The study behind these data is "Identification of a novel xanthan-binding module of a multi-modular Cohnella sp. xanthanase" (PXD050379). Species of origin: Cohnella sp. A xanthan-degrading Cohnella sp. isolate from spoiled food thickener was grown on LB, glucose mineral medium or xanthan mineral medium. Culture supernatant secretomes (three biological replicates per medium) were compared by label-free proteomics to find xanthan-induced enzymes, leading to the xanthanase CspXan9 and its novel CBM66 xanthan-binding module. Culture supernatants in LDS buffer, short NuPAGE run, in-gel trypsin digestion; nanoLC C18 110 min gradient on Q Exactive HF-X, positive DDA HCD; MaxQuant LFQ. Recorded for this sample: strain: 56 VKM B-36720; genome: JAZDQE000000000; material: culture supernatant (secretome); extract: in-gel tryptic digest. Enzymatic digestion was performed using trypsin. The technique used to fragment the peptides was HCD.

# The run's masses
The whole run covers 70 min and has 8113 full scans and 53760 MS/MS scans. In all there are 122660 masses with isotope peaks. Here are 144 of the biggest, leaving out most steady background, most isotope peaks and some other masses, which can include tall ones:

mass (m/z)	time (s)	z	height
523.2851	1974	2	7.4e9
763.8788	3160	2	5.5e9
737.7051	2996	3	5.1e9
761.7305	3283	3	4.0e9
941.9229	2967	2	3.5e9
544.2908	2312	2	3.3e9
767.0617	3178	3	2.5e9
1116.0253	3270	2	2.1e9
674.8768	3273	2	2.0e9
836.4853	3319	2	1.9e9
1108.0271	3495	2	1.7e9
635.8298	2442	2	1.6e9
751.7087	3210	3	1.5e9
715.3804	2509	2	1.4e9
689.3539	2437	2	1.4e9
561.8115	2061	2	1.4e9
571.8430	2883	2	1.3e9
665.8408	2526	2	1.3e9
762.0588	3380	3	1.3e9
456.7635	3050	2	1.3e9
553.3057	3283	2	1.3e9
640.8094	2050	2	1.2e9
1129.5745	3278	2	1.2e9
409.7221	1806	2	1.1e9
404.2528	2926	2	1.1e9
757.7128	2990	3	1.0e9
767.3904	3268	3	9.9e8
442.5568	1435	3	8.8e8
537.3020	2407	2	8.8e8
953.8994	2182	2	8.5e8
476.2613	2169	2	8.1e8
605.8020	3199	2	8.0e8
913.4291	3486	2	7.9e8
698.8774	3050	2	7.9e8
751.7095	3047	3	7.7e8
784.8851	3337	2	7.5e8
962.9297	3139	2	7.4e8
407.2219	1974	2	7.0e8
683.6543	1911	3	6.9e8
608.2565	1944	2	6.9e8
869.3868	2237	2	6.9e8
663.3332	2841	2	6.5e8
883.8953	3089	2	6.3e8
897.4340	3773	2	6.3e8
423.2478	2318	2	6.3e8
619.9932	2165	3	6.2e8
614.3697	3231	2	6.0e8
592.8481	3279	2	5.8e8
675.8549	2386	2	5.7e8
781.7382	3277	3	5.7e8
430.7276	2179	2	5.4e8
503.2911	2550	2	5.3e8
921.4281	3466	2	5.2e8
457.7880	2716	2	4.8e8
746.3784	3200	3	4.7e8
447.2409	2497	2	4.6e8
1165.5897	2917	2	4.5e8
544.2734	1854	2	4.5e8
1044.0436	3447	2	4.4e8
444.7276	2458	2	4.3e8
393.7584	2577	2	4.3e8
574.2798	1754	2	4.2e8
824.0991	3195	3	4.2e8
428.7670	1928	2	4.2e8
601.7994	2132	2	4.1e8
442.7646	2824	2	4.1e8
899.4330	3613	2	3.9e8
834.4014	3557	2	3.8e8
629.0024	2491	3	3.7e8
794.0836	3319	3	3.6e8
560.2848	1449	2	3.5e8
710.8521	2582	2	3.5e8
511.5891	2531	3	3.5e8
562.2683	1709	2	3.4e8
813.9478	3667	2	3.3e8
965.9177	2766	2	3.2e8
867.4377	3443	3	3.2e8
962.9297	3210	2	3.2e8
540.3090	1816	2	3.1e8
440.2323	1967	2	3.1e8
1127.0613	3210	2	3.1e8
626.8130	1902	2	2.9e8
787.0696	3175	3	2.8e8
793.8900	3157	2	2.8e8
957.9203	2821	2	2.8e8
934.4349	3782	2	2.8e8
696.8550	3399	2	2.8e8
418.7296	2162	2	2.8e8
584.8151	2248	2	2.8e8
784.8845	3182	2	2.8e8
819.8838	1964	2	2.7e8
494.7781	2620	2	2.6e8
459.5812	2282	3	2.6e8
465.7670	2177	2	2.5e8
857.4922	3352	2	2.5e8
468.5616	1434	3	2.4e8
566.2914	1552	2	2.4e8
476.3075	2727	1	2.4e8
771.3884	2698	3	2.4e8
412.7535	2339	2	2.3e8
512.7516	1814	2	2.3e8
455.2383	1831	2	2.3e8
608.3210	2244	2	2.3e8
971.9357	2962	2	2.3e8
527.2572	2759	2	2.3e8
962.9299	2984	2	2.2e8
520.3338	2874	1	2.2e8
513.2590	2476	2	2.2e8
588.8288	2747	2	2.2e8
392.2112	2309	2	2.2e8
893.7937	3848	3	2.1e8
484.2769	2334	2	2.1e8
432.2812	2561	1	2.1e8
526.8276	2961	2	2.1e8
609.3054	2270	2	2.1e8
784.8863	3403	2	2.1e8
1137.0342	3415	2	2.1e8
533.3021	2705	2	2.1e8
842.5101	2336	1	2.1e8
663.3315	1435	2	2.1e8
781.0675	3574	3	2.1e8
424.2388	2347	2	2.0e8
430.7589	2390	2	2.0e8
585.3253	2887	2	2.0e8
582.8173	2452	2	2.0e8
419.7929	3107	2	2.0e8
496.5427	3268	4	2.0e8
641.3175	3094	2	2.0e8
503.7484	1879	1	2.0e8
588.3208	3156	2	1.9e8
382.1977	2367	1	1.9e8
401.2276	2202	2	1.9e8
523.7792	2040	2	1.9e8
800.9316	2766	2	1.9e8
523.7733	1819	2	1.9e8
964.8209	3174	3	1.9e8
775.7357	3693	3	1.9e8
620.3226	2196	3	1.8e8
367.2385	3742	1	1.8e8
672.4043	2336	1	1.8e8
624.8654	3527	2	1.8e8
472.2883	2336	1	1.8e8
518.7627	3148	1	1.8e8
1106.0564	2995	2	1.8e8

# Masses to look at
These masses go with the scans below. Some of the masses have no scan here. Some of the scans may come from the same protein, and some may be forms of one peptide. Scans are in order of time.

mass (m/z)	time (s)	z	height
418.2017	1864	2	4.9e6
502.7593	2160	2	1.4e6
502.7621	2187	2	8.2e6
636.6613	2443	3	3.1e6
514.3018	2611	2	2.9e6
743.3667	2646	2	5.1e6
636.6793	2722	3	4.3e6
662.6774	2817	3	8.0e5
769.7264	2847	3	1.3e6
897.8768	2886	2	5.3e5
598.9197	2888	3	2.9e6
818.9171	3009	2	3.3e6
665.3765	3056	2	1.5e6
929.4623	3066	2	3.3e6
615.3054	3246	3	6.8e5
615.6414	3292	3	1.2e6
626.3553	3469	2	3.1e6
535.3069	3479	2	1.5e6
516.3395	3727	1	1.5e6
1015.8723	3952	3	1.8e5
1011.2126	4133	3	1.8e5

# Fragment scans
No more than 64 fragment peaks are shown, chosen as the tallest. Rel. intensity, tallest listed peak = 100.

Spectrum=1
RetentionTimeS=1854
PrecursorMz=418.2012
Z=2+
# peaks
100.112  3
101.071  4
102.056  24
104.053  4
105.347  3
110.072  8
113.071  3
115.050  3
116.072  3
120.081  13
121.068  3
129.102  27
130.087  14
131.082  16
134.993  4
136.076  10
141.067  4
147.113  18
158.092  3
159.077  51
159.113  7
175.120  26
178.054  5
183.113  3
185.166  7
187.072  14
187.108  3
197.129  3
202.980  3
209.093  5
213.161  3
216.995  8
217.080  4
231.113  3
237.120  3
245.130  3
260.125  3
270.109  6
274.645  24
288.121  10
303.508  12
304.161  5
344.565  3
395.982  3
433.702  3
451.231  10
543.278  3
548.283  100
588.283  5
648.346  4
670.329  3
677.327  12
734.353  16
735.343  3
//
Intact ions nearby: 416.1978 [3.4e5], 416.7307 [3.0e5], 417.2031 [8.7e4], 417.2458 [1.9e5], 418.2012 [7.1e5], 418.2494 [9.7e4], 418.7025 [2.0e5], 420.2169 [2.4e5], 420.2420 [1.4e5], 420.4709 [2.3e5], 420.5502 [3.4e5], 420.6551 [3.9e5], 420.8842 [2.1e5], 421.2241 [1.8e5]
Annotation: y1 +R = 175.120; y2 +E = 304.161; y3 +F = 451.231; y4 +P = 548.283; y4^2+ = 274.645; y5 +E = 677.327; y6 +G = 734.353; b2 +TG = 159.077; b3 +E = 288.121; y1-NH3 = 158.092; b2-H2O = 141.067; b3-H2O = 270.109; a2 = 131.082; a3 = 260.125; internal-GE = 187.072; internal-PF = 245.130; Imm-E = 102.056; Imm-F = 120.081
Peptide call: TGEPFER (99%)
Protein: DNA-directed RNA polymerase subunit beta (rpoB, A0ABT6T956, Cohnella hashimotonis)

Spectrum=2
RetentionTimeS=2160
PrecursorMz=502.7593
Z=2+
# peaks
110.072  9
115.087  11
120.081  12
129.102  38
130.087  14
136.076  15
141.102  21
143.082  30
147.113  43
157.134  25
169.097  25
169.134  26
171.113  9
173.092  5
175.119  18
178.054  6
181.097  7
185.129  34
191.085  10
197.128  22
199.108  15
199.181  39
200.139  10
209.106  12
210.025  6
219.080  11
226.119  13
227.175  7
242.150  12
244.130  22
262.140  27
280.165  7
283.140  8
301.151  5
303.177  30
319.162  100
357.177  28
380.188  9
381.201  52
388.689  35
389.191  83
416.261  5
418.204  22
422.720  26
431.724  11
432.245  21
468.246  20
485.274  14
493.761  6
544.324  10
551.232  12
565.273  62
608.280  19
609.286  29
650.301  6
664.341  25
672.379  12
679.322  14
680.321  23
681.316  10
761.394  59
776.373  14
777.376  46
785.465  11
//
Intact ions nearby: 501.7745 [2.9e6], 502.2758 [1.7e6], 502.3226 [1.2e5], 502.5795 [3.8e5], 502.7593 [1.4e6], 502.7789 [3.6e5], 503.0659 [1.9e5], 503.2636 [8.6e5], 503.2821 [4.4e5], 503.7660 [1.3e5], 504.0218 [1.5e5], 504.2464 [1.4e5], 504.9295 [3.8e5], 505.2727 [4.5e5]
Annotation: y1 +R = 175.119; y3 +GA = 303.177; y4 +D = 418.204; y5 +F = 565.273; y5^2+ = 283.140; y6 +V = 664.341; y7 +P = 761.394; y7^2+ = 381.201; y8^2+ +T = 431.724; b2 +AA = 143.082; b3 +T = 244.130; y8-H2O^2+ = 422.720; b3-H2O = 226.119; a2 = 115.087; precursor-H2O^2+ = 493.761; Imm-F = 120.081
Peptide call: AATPVFDGAR (90%)
Protein: DNA-directed RNA polymerase subunit beta (rpoB, A0ABT6T956, Cohnella hashimotonis)

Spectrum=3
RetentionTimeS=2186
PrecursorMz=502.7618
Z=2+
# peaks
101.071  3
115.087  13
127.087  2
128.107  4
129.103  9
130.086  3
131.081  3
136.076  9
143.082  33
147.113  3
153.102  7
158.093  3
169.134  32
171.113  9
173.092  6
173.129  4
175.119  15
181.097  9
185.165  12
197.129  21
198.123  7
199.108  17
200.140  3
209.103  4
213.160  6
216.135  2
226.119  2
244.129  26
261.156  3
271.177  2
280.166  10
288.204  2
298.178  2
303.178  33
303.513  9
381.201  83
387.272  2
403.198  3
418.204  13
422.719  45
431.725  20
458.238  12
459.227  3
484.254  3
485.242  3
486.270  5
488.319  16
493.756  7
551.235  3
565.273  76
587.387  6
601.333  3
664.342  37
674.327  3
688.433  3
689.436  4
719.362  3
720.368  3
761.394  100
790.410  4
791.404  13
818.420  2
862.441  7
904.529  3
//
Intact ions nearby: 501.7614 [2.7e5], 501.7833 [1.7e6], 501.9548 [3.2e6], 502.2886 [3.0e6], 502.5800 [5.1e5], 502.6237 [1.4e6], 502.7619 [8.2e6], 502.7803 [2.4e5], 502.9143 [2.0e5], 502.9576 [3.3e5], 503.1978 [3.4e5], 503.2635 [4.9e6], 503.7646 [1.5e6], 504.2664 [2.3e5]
The same precursor as scan 2 and at about the same time. Recurring here: that scan's y1, y3, y4, y5, y6, y7, y7^2+ and y8^2+.
Annotation: y1 +R = 175.119; y3 +GA = 303.178; y4 +D = 418.204; y5 +F = 565.273; y6 +V = 664.342; y7 +P = 761.394; y7^2+ = 381.201; y8 +T = 862.441; y8^2+ = 431.725; b2 +AA = 143.082; b3 +T = 244.129; y1-NH3 = 158.093; y8-H2O^2+ = 422.719; y9-H2O^2+ = 458.238; b3-H2O = 226.119; a2 = 115.087; a3 = 216.135; precursor-H2O^2+ = 493.756; internal-PV-CO = 169.134; internal-TP-CO = 171.113; internal-AT = 173.092; internal-TP-H2O = 181.097; internal-PV = 197.129; internal-TP = 199.108; internal-TPV-H2O = 280.166; internal-TPV = 298.178; internal-PVFD = 459.227
Peptide call: AATPVFDGAR (99%)
Protein: DNA-directed RNA polymerase subunit beta (rpoB, A0ABT6T956, Cohnella hashimotonis)

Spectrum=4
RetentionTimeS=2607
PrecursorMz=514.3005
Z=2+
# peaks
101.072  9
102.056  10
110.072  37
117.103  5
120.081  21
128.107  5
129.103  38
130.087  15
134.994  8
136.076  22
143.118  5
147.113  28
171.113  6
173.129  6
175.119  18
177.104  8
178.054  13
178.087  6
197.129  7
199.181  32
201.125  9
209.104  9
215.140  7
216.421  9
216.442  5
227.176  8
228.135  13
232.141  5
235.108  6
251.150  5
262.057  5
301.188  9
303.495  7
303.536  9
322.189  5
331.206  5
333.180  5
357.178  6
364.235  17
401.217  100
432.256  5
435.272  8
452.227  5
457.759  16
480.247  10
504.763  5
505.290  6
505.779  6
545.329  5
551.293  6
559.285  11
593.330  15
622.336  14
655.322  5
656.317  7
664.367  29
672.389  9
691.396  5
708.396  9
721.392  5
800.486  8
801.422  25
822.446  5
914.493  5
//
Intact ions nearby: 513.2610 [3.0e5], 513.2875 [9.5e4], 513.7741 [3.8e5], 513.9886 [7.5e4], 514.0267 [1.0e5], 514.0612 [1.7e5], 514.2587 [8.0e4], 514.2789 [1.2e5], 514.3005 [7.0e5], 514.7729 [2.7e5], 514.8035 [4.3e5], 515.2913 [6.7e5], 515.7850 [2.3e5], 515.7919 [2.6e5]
Annotation: y1 +K = 147.113; y3 +GE = 333.180; y4 +F = 480.247; y5 +I = 593.330; y6 +A = 664.367; y7 +H = 801.422; y7^2+ = 401.217; y8^2+ +L = 457.759; b2 +LL = 227.176; b3 +H = 364.235; b4 +A = 435.272; y1-H2O = 129.103; y1-NH3 = 130.087; a2 = 199.181; internal-HA = 209.104; internal-LH = 251.150; internal-LHA = 322.189; Imm-E = 102.056; Imm-H = 110.072; Imm-F = 120.081
Peptide call: LLHAIFGEK (99%)
Protein: DNA-directed RNA polymerase subunit beta (rpoB, A0ABT6T956, Cohnella hashimotonis)

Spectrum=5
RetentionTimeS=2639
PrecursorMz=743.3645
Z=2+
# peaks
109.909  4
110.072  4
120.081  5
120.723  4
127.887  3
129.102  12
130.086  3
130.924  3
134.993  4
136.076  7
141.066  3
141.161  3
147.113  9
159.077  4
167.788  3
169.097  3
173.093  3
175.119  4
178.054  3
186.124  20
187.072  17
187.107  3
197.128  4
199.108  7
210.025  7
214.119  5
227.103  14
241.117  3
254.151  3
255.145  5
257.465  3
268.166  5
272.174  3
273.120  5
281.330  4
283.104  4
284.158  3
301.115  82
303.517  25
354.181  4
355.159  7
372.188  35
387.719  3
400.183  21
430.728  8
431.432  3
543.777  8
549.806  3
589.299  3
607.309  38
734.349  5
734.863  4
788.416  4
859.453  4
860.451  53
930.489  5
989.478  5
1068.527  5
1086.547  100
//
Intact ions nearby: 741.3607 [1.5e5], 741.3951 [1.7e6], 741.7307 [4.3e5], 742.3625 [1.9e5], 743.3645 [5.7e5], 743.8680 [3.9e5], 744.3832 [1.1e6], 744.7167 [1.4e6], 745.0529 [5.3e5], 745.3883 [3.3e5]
Annotation: y1 +K = 147.113; y5 = 607.309; y8 +PGV = 860.451; y8^2+ = 430.728; y10 +PE = 1086.547; y10^2+ = 543.777; b2 +GE = 187.072; b3 +N = 301.115; b4 +V = 400.183; y1-H2O = 129.102; y1-NH3 = 130.086; y5-H2O = 589.299; y10-H2O = 1068.527; b3-H2O = 283.104; a2 = 159.077; a3 = 273.120; a4 = 372.188; internal-NV-CO = 186.124; internal-VP = 197.128; internal-PE-CO = 199.108; internal-NV = 214.119; internal-PE = 227.103; internal-PGV = 254.151; Imm-F = 120.081
Peptide call: GENVPEPGVPESFK (99%)
Protein: DNA-directed RNA polymerase subunit beta (rpoB, A0ABT6T956, Cohnella hashimotonis)

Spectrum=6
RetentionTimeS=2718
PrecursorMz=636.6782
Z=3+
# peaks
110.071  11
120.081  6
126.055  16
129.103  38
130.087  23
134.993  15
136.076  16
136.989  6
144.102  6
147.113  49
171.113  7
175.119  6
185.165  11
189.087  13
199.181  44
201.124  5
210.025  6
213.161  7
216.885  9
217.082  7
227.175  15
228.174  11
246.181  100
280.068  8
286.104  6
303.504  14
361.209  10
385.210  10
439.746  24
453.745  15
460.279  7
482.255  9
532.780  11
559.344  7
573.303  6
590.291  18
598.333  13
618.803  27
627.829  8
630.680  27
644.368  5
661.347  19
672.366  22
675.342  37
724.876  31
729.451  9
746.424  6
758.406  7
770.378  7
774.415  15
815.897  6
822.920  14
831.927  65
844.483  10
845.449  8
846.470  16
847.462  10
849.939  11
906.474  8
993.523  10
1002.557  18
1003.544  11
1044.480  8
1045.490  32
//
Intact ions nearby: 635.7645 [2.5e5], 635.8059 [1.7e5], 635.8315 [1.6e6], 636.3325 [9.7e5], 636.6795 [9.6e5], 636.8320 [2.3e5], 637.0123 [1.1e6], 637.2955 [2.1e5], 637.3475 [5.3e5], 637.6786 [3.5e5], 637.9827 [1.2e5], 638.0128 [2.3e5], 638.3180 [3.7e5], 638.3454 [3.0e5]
Annotation: y1 +K = 147.113; y2 +V = 246.181; y3 +D = 361.209; y4 +V = 460.279; y5 +V = 559.344; y7 +GI = 729.451; y8 +D = 844.483; y10 +GT = 1002.557; y14^2+ = 746.424; y16^2+ +SL = 846.470; y17^3+ +T = 598.333; b2 +DT = 217.082; b5 +SLR = 573.303; b6 +V = 672.366; b7^2+ +P = 385.210; b8 +H = 906.474; b8^2+ = 453.745; b9^2+ +G = 482.255; b10^2+ +T = 532.780; b11^2+ +D = 590.291; b12^2+ +G = 618.803; b13^2+ +I = 675.342; b14^2+ +V = 724.876; b15^2+ +V = 774.415; b16^2+ +D = 831.927; y1-H2O = 129.103; y1-NH3 = 130.087; b3-H2O = 286.104; b16-H2O^2+ = 822.920; a2 = 189.087; precursor-H2O^3+ = 630.680; internal-GI = 171.113; internal-IV-CO = 185.165; internal-SL = 201.124; internal-IV = 213.161; Imm-H = 110.071
Peptide call: DTSLRVPHGTDGIVVDVK (99%)
Protein: DNA-directed RNA polymerase subunit beta (rpoB, A0ABT6T956, Cohnella hashimotonis)

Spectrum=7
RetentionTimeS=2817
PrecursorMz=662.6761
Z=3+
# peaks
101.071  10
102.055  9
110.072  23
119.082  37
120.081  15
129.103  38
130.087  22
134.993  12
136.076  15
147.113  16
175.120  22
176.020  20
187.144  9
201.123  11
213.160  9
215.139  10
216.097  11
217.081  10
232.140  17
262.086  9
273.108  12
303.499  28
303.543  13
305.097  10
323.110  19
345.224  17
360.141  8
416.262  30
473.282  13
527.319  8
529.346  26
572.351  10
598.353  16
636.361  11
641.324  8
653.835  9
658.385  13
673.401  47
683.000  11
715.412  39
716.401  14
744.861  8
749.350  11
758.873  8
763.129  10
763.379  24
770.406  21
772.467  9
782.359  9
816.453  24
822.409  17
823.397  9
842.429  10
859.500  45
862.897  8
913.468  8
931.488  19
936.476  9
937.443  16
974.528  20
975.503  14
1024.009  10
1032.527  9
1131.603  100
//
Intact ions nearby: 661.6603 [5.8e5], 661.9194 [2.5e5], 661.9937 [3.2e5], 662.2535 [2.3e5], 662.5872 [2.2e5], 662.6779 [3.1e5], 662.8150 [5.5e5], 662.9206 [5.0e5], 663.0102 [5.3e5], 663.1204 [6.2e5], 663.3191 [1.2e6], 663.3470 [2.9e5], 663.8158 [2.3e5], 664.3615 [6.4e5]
Annotation: y1 +R = 175.120; y2 +G = 232.140; y3 +L = 345.224; y4 +A = 416.262; y5 +L = 529.346; y6 +E = 658.385; y7 +G = 715.412; y8 +T = 816.453; y9 +D = 931.488; y10 +T = 1032.527; b5 = 527.319; b6 +A = 598.353; b8 +DG = 770.406; y9-H2O = 913.468; b10-H2O = 936.476; Imm-E = 102.055
Peptide call: KGDILADGPSTDTGELALGR (99%)
Protein: DNA-directed RNA polymerase subunit beta (rpoB, A0ABT6T956, Cohnella hashimotonis)

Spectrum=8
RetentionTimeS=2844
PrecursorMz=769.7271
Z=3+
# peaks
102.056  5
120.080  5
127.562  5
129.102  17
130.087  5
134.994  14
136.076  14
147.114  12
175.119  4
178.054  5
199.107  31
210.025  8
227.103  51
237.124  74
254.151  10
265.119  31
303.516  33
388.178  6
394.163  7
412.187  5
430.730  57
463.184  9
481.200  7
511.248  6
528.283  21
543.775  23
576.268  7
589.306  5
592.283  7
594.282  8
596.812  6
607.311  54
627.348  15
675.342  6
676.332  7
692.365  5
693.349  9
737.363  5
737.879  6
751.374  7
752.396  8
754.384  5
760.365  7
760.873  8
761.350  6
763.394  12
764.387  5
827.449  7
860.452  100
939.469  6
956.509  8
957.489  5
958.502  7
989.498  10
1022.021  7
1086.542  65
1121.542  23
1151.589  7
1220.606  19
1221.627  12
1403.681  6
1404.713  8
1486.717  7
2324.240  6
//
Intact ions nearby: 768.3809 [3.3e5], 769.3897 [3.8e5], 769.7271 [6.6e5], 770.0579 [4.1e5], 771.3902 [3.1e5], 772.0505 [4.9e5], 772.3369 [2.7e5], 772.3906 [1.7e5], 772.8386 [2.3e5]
Annotation: y1 +K = 147.114; y5 = 607.311; y7 +GV = 763.394; y8 +P = 860.452; y8^2+ = 430.730; y9 +E = 989.498; y10 +P = 1086.542; y10^2+ = 543.775; b2 +TY = 265.119; b3 +E = 394.163; b4 +S = 481.200; b5 +I = 594.282; b6 +V = 693.349; b10 = 1121.542; b11 +V = 1220.606; y1-H2O = 129.102; y1-NH3 = 130.087; y5-H2O = 589.306; b4-H2O = 463.184; b5-H2O = 576.268; b6-H2O = 675.342; a2 = 237.124; internal-PE-CO = 199.107; internal-PE = 227.103; internal-PGV = 254.151; Imm-E = 102.056; Imm-F = 120.080; Imm-Y = 136.076
Peptide call: TYESIVKGENVPEPGVPESFK isolated at M+1 (98%)
Protein: DNA-directed RNA polymerase subunit beta (rpoB, A0ABT6T956, Cohnella hashimotonis)

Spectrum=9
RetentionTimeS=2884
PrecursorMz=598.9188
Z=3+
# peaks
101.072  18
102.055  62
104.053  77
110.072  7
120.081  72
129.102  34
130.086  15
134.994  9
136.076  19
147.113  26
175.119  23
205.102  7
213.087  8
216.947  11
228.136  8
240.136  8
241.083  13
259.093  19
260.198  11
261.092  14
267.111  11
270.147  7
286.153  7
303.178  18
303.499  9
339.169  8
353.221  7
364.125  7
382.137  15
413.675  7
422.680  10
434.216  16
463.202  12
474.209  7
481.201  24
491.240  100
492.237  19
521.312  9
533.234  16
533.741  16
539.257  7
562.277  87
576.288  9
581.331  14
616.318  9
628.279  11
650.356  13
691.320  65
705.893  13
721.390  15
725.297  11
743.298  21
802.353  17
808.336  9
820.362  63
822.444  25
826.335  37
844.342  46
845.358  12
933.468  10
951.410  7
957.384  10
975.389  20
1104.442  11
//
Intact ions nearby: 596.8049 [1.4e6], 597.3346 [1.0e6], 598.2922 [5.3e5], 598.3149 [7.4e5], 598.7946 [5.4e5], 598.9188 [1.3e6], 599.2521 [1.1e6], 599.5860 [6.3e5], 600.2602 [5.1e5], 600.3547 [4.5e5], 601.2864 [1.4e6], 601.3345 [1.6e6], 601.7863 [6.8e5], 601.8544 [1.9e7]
Annotation: y1 +R = 175.119; y2 +Q = 303.178; y3 +M = 434.216; y4 +G = 491.240; y5 +A = 562.277; y6 +E = 691.320; y7 +E = 820.362; y8 +M = 951.410; b2 +EH = 267.111; b3 +D = 382.137; b4 +V = 481.201; b5 +F = 628.279; b6 +D = 743.298; b7 +T = 844.342; b7^2+ = 422.680; b8 +M = 975.389; b9 +E = 1104.442; y2-NH3 = 286.153; y4-NH3 = 474.209; y7-H2O = 802.353; b3-H2O = 364.125; b4-H2O = 463.202; b6-H2O = 725.297; b7-H2O = 826.335; b7-H2O^2+ = 413.675; b8-H2O = 957.384; a1 = 102.055; internal-EE-H2O = 241.083; internal-EE = 259.093; internal-ME = 261.092; Imm-Q = 101.072; Imm-M = 104.053; Imm-H = 110.072; Imm-F = 120.081
Peptide call: EHDVFDTMEEAGMQR (99%)
Protein: DNA-directed RNA polymerase subunit beta (rpoB, A0ABT6T956, Cohnella hashimotonis)

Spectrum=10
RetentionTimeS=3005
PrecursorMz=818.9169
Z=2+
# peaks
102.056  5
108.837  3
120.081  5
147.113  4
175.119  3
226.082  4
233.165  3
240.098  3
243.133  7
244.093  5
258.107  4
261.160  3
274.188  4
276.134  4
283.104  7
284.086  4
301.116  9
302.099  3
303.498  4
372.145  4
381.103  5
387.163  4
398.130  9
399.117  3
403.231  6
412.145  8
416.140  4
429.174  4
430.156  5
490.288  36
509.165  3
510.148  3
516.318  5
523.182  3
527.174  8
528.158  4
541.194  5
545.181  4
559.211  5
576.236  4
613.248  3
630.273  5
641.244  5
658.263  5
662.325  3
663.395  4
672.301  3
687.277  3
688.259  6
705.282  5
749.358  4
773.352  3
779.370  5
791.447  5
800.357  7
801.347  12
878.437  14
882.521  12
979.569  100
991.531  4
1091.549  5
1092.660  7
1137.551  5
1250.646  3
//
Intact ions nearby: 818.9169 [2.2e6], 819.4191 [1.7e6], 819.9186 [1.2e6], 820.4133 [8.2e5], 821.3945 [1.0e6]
Annotation: y1 +R = 175.119; y2 +V = 274.188; y8 = 882.521; y9 +P = 979.569; y9^2+ = 490.288; y10 +L = 1092.660; b2 +EN = 244.093; b3 +G = 301.116; b4 +D = 416.140; b5 +E = 545.181; b6 +L = 658.263; b2-H2O = 226.082; b3-H2O = 283.104; b3-NH3 = 284.086; b4-H2O = 398.130; b4-NH3 = 399.117; b5-H2O = 527.174; b5-NH3 = 528.158; b6-NH3 = 641.244; a1 = 102.056; a6 = 630.273; internal-EL = 243.133; internal-GDE = 302.099
Peptide call: ENGDELPPGVNQLVR (99%)
Protein: DNA-directed RNA polymerase subunit beta (rpoB, A0ABT6T956, Cohnella hashimotonis)

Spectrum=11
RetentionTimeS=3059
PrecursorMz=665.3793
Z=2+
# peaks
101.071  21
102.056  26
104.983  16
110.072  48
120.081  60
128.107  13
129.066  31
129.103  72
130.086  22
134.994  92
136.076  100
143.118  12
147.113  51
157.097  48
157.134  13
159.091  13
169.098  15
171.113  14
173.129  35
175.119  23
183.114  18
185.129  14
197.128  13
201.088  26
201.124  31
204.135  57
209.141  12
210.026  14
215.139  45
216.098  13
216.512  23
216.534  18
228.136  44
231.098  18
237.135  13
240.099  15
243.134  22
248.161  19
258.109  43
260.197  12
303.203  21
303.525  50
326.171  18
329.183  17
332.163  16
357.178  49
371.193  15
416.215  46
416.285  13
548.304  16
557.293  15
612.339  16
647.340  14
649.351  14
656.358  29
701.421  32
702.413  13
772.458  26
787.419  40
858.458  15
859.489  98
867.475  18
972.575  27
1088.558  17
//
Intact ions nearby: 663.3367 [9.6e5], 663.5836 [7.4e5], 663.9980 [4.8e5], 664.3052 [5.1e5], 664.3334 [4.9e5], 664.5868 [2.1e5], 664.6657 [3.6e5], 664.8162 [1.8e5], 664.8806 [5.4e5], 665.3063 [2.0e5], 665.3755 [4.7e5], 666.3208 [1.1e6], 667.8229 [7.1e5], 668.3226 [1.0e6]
Annotation: y1 +K = 147.113; y2 +G = 204.135; y3 +V = 303.203; y4 +L = 416.285; y7 +GDI = 701.421; y8 +A = 772.458; y9 +S = 859.489; y10 +I = 972.575; b2 +VG = 157.097; b3 +A = 228.136; b4 +E = 357.178; b6 +IS = 557.293; y1-NH3 = 130.086; a2 = 129.103; a4 = 329.183; precursor-NH3^2+ = 656.358; internal-SAG = 216.098; internal-GAE-H2O = 240.099; internal-GAE = 258.109; internal-GAEI = 371.193; Imm-E = 102.056
Peptide call: VGAEISAGDILVGK isolated at M+1 (99%)
Protein: DNA-directed RNA polymerase subunit beta (rpoB, A0ABT6T956, Cohnella hashimotonis)

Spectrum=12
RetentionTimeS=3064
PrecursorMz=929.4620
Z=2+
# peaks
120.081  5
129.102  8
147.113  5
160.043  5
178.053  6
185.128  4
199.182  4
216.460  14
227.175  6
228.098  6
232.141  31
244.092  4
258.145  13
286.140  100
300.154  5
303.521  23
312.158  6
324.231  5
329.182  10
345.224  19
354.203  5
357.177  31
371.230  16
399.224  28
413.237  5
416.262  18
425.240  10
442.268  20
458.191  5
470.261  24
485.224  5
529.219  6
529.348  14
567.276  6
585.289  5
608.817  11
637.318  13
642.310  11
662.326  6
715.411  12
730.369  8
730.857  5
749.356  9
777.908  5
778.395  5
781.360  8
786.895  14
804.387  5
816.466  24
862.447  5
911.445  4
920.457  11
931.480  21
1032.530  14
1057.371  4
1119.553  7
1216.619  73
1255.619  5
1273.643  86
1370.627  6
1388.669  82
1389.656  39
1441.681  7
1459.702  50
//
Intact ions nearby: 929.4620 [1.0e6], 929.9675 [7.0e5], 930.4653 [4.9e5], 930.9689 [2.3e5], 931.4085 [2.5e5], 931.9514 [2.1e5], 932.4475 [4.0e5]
Compared with scan 7, this peptide measures about 128.10 Da lighter. Shared peaks include scan 7's y2, y3, y4, y5, y7, y8, y9 and y10. Moved by the same mass: scan 7's b5 to 399.224 (b4 here), b6 to 470.261 (b5 here), b8 to 642.310 (b7 here).
Annotation: y2 +GR = 232.141; y3 +L = 345.224; y4 +A = 416.262; y5 +L = 529.348; y7 +GE = 715.411; y8 +T = 816.466; y9 +D = 931.480; y10 +T = 1032.530; y11 +S = 1119.553; y12 +P = 1216.619; y12^2+ = 608.817; y13 +G = 1273.643; y13^2+ = 637.318; y14 +D = 1388.669; y15 +A = 1459.702; y16^2+ +L = 786.895; b3 +GDI = 286.140; b4 +L = 399.224; b5 +A = 470.261; b6 +D = 585.289; b7 +G = 642.310; y13-H2O = 1255.619; y15-H2O = 1441.681; y16-NH3^2+ = 778.395; b6-H2O = 567.276; a3 = 258.145; a4 = 371.230; a5 = 442.268; precursor-H2O^2+ = 920.457; internal-LA = 185.128; internal-IL-CO = 199.182; internal-IL = 227.175; internal-ADG = 244.092; internal-LAD = 300.154; internal-LADG = 357.177; internal-DILA = 413.237
Peptide call: GDILADGPSTDTGELALGR (99%)
Protein: DNA-directed RNA polymerase subunit beta (rpoB, A0ABT6T956, Cohnella hashimotonis)

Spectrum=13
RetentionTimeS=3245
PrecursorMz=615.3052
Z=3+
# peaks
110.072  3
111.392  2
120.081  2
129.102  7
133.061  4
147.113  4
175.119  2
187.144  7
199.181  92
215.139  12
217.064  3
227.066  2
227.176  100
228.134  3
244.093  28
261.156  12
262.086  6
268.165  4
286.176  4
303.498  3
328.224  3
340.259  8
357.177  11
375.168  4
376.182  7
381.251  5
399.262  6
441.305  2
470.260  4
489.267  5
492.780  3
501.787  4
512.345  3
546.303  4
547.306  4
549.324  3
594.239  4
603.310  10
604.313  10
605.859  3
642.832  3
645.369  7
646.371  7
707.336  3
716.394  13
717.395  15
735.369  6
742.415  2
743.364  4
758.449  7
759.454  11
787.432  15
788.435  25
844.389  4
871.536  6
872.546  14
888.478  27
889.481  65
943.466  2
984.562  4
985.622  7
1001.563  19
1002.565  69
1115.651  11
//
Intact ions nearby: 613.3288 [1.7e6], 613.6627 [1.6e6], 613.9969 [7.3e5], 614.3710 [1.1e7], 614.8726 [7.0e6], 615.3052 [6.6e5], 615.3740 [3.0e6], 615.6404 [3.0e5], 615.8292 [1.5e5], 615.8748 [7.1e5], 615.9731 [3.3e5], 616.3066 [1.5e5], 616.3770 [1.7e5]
Annotation: y1 +R = 175.119; y5 = 594.239; y6 +L = 707.336; y7 +H = 844.389; y8 +V = 943.466; y11^2+ +VLE = 642.832; y13^2+ +GQ = 735.369; b2 +M(+15.99)N = 262.086; b3 +I = 375.168; Imm-H = 110.072
Peptide call: M(+15.99)NIGQVLEVHLGMAC(+57.02)R (90%)
Protein: DNA-directed RNA polymerase subunit beta (rpoB, A0ABT6T956, Cohnella hashimotonis)

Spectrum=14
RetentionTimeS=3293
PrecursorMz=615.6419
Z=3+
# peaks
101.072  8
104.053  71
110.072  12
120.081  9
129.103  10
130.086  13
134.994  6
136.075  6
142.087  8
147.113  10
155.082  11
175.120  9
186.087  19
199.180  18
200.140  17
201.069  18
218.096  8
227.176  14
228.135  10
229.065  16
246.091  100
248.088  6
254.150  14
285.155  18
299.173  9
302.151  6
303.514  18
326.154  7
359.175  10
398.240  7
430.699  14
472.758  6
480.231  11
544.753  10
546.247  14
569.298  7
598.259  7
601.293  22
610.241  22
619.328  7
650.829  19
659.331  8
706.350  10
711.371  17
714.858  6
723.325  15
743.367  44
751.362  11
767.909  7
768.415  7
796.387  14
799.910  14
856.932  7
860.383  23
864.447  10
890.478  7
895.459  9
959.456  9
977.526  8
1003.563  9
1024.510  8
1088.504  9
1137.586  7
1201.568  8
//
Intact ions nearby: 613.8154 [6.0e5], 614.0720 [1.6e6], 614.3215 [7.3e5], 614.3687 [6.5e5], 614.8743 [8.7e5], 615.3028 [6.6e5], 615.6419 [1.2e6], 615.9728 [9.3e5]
Annotation: y1 +R = 175.120; y5 = 610.241; y6 +L = 723.325; y7 +H = 860.383; y7^2+ = 430.699; y8 +V = 959.456; y8^2+ = 480.231; y9 +E = 1088.504; y9^2+ = 544.753; y10 +L = 1201.568; y10^2+ = 601.293; y11^2+ +V = 650.829; y12^2+ +Q = 714.858; y13^2+ +G = 743.367; y14^2+ +I = 799.910; y15^2+ +N = 856.932; b2 +MN = 246.091; b3 +I = 359.175; y5-CH4SO = 546.247; y6-CH4SO = 659.331; y7-CH4SO = 796.387; y8-CH4SO = 895.459; y10-CH4SO = 1137.586; y10-CH4SO^2+ = 569.298; y12-NH3^2+ = 706.350; y13-CH4SO^2+ = 711.371; y14-CH4SO^2+ = 767.909; b2-NH3 = 229.065; a2 = 218.096; internal-GQ = 186.087; internal-NI-CO = 200.140; internal-NI = 228.135; internal-NIG = 285.155; internal-IGQ = 299.173; internal-IGQV = 398.240; Imm-Q = 101.072; Imm-M = 104.053; Imm-H = 110.072; y14-CH4SO^2+ isotope = 768.415
Peptide call: MNIGQVLEVHLGM(+15.99)AC(+57.02)R isolated at M+1 (99%)
Protein: DNA-directed RNA polymerase subunit beta (rpoB, A0ABT6T956, Cohnella hashimotonis)

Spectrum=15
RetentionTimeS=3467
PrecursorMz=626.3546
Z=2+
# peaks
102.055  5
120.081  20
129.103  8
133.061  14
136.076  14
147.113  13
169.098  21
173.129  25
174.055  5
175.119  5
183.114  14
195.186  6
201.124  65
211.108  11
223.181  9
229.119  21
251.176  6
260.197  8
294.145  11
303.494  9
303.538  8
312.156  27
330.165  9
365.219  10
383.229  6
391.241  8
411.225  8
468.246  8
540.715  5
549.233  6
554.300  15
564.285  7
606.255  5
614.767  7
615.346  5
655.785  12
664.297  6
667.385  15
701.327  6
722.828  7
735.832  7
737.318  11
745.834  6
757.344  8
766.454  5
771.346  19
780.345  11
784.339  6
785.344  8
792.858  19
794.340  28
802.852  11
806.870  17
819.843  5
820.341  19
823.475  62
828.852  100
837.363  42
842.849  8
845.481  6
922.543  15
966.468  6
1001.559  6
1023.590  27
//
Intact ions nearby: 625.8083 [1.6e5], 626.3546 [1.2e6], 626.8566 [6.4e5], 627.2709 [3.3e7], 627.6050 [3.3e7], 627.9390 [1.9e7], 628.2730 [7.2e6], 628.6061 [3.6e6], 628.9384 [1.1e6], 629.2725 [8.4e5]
Annotation: y1 +K = 147.113; y2 +I = 260.197; y3 +M = 391.241; y4 +Y = 554.300; y5 +L = 667.385; y6 +V = 766.454; y7 +G = 823.475; y8 +V = 922.543; y9 +T = 1023.590; b2 +EV = 229.119; b3 +T = 330.165; y1-H2O = 129.103; b2-H2O = 211.108; b3-H2O = 312.156; b4-H2O = 411.225; b5-H2O = 468.246; a1 = 102.055; a2 = 201.124; Imm-Y = 136.076
Peptide call: EVTVGVLYMIK (99%)
Protein: DNA-directed RNA polymerase subunit beta (rpoB, A0ABT6T956, Cohnella hashimotonis)

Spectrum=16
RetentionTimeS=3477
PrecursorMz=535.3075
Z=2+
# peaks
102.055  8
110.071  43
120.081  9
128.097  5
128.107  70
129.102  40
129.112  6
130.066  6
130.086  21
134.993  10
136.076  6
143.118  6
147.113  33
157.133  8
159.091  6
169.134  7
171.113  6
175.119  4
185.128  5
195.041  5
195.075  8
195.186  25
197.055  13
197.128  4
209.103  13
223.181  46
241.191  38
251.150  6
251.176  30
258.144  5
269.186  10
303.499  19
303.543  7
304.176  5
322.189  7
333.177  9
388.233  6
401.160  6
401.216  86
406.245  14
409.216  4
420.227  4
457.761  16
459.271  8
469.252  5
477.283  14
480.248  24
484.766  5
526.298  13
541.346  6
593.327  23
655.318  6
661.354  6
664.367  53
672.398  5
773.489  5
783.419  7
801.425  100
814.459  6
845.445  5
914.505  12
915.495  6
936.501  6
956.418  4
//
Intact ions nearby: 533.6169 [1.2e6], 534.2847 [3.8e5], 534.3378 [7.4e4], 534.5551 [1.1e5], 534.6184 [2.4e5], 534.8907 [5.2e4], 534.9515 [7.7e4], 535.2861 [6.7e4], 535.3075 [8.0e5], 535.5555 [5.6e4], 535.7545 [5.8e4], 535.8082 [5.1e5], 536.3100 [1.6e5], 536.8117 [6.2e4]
Relative to scan 4, the neutral mass is about 42.01 Da heavier. The peaks in common include that scan's y1, y3, y4, y5, y6, y7, y7^2+ and y8^2+. Shifted by that mass: scan 4's b2 to 269.186, b3 to 406.245, b4 to 477.283.
Annotation: y1 +K = 147.113; y3 +GE = 333.177; y4 +F = 480.248; y5 +I = 593.327; y6 +A = 664.367; y7 +H = 801.425; y7^2+ = 401.216; y8 +L = 914.505; y8^2+ = 457.761; b2 +(+42.01)-LL = 269.186; b3 +H = 406.245; b4 +A = 477.283; y1-H2O = 129.102; y1-NH3 = 130.086; y2-H2O = 258.144; y7-H2O = 783.419; b2-H2O = 251.176; b3-H2O = 388.233; b4-H2O = 459.271; a1 = 128.107; a2 = 241.191; precursor-H2O^2+ = 526.298; internal-AI-CO = 157.133; internal-AI = 185.128; internal-HA = 209.103; internal-LH = 251.150; internal-LHA = 322.189; internal-HAIF = 469.252; Imm-E = 102.055; Imm-H = 110.071; Imm-F = 120.081; a1 isotope = 129.112
Peptide call: (+42.01)-LLHAIFGEK (85%)
Protein: DNA-directed RNA polymerase subunit beta (rpoB, A0ABT6T956, Cohnella hashimotonis)

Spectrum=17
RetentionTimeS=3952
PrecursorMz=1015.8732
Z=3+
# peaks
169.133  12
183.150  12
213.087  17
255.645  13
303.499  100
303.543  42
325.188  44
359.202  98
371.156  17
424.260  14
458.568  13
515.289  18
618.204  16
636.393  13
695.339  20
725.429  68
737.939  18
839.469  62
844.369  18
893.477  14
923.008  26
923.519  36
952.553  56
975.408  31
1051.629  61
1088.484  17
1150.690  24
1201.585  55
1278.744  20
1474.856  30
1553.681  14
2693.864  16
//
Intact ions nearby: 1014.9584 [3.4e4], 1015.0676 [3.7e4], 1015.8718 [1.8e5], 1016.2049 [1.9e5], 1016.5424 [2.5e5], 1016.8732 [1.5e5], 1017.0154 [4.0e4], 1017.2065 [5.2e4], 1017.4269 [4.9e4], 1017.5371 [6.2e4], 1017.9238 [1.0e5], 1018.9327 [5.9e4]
Annotation: y3 +PSR = 359.202; y5 +GV = 515.289; y7 +PL = 725.429; y8 +N = 839.469; y9 +L = 952.553; y10 +V = 1051.629; y11 +V = 1150.690; y12 +Q = 1278.744; y14 +PV = 1474.856; y14^2+ = 737.939; y18^2+ = 923.008; b7 = 844.369; b9 +PF = 1088.484; b10 +L = 1201.585; internal-PD = 213.087; internal-PVQ = 325.188; internal-PDGT = 371.156; internal-PEEDM(+15.99) = 618.204
Peptide call: ILPEEDM(+15.99)PFLPDGTPVQVVLNPLGVPSR (90%)
Protein: DNA-directed RNA polymerase subunit beta (rpoB, A0ABT6T956, Cohnella hashimotonis)

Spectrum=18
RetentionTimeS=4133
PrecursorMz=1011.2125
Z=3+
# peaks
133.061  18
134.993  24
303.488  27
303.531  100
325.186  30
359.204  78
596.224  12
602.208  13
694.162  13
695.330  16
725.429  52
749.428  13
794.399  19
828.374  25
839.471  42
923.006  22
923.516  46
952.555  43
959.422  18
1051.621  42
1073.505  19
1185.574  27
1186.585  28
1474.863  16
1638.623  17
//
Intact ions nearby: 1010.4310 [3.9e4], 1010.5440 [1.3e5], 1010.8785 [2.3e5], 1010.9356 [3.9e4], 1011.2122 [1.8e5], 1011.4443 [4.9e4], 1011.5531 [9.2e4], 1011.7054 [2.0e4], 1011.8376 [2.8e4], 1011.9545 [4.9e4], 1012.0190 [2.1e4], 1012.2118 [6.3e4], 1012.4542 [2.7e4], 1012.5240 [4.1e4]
Annotation: y3 +PSR = 359.204; y7 = 725.429; y8 +N = 839.471; y9 +L = 952.555; y10 +V = 1051.621; y14 = 1474.863; y18^2+ = 923.006; b7 = 828.374; b10 +PFL = 1185.574; internal-PVQ = 325.186; internal-PEEDM = 602.208; b10 isotope = 1186.585
Peptide call: ILPEEDMPFLPDGTPVQVVLNPLGVPSR isolated at M+2 (90%)
Protein: DNA-directed RNA polymerase subunit beta (rpoB, A0ABT6T956, Cohnella hashimotonis)

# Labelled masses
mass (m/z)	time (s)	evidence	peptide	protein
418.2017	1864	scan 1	TGEPFER	rpoB
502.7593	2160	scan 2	AATPVFDGAR	rpoB
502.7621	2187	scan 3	AATPVFDGAR	rpoB
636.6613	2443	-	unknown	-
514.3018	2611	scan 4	LLHAIFGEK	rpoB
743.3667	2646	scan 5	GENVPEPGVPESFK	rpoB
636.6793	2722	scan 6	DTSLRVPHGTDGIVVDVK	rpoB
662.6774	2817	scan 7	KGDILADGPSTDTGELALGR	rpoB
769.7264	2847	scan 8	TYESIVKGENVPEPGVPESFK isolated at M+1	rpoB
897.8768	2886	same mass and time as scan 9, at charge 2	EHDVFDTMEEAGMQR	rpoB
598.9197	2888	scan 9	EHDVFDTMEEAGMQR	rpoB
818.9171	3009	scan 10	ENGDELPPGVNQLVR	rpoB
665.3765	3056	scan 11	VGAEISAGDILVGK isolated at M+1	rpoB
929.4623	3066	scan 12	GDILADGPSTDTGELALGR	rpoB
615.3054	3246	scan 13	M(+15.99)NIGQVLEVHLGMAC(+57.02)R	rpoB
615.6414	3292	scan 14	MNIGQVLEVHLGM(+15.99)AC(+57.02)R isolated at M+1	rpoB
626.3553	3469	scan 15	EVTVGVLYMIK	rpoB
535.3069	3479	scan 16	(+42.01)-LLHAIFGEK	rpoB
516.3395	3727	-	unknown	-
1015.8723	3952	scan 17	ILPEEDM(+15.99)PFLPDGTPVQVVLNPLGVPSR	rpoB
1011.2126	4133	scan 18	ILPEEDMPFLPDGTPVQVVLNPLGVPSR isolated at M+2	rpoB

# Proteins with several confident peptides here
- Scans 1, 2, 3, 4, 5, 6, 7, 8, 9, 10, 11, 12, 13, 14, 15, 16, 17 and 18: 14 peptides of DNA-directed RNA polymerase subunit beta (rpoB, A0ABT6T956, Cohnella hashimotonis). These scans cover residues 738-757, 832-845, 860-868, 874-891, 896-910, 938-981, 987-1011, 1022-1039 and 1109-1129 of its 1180 residues.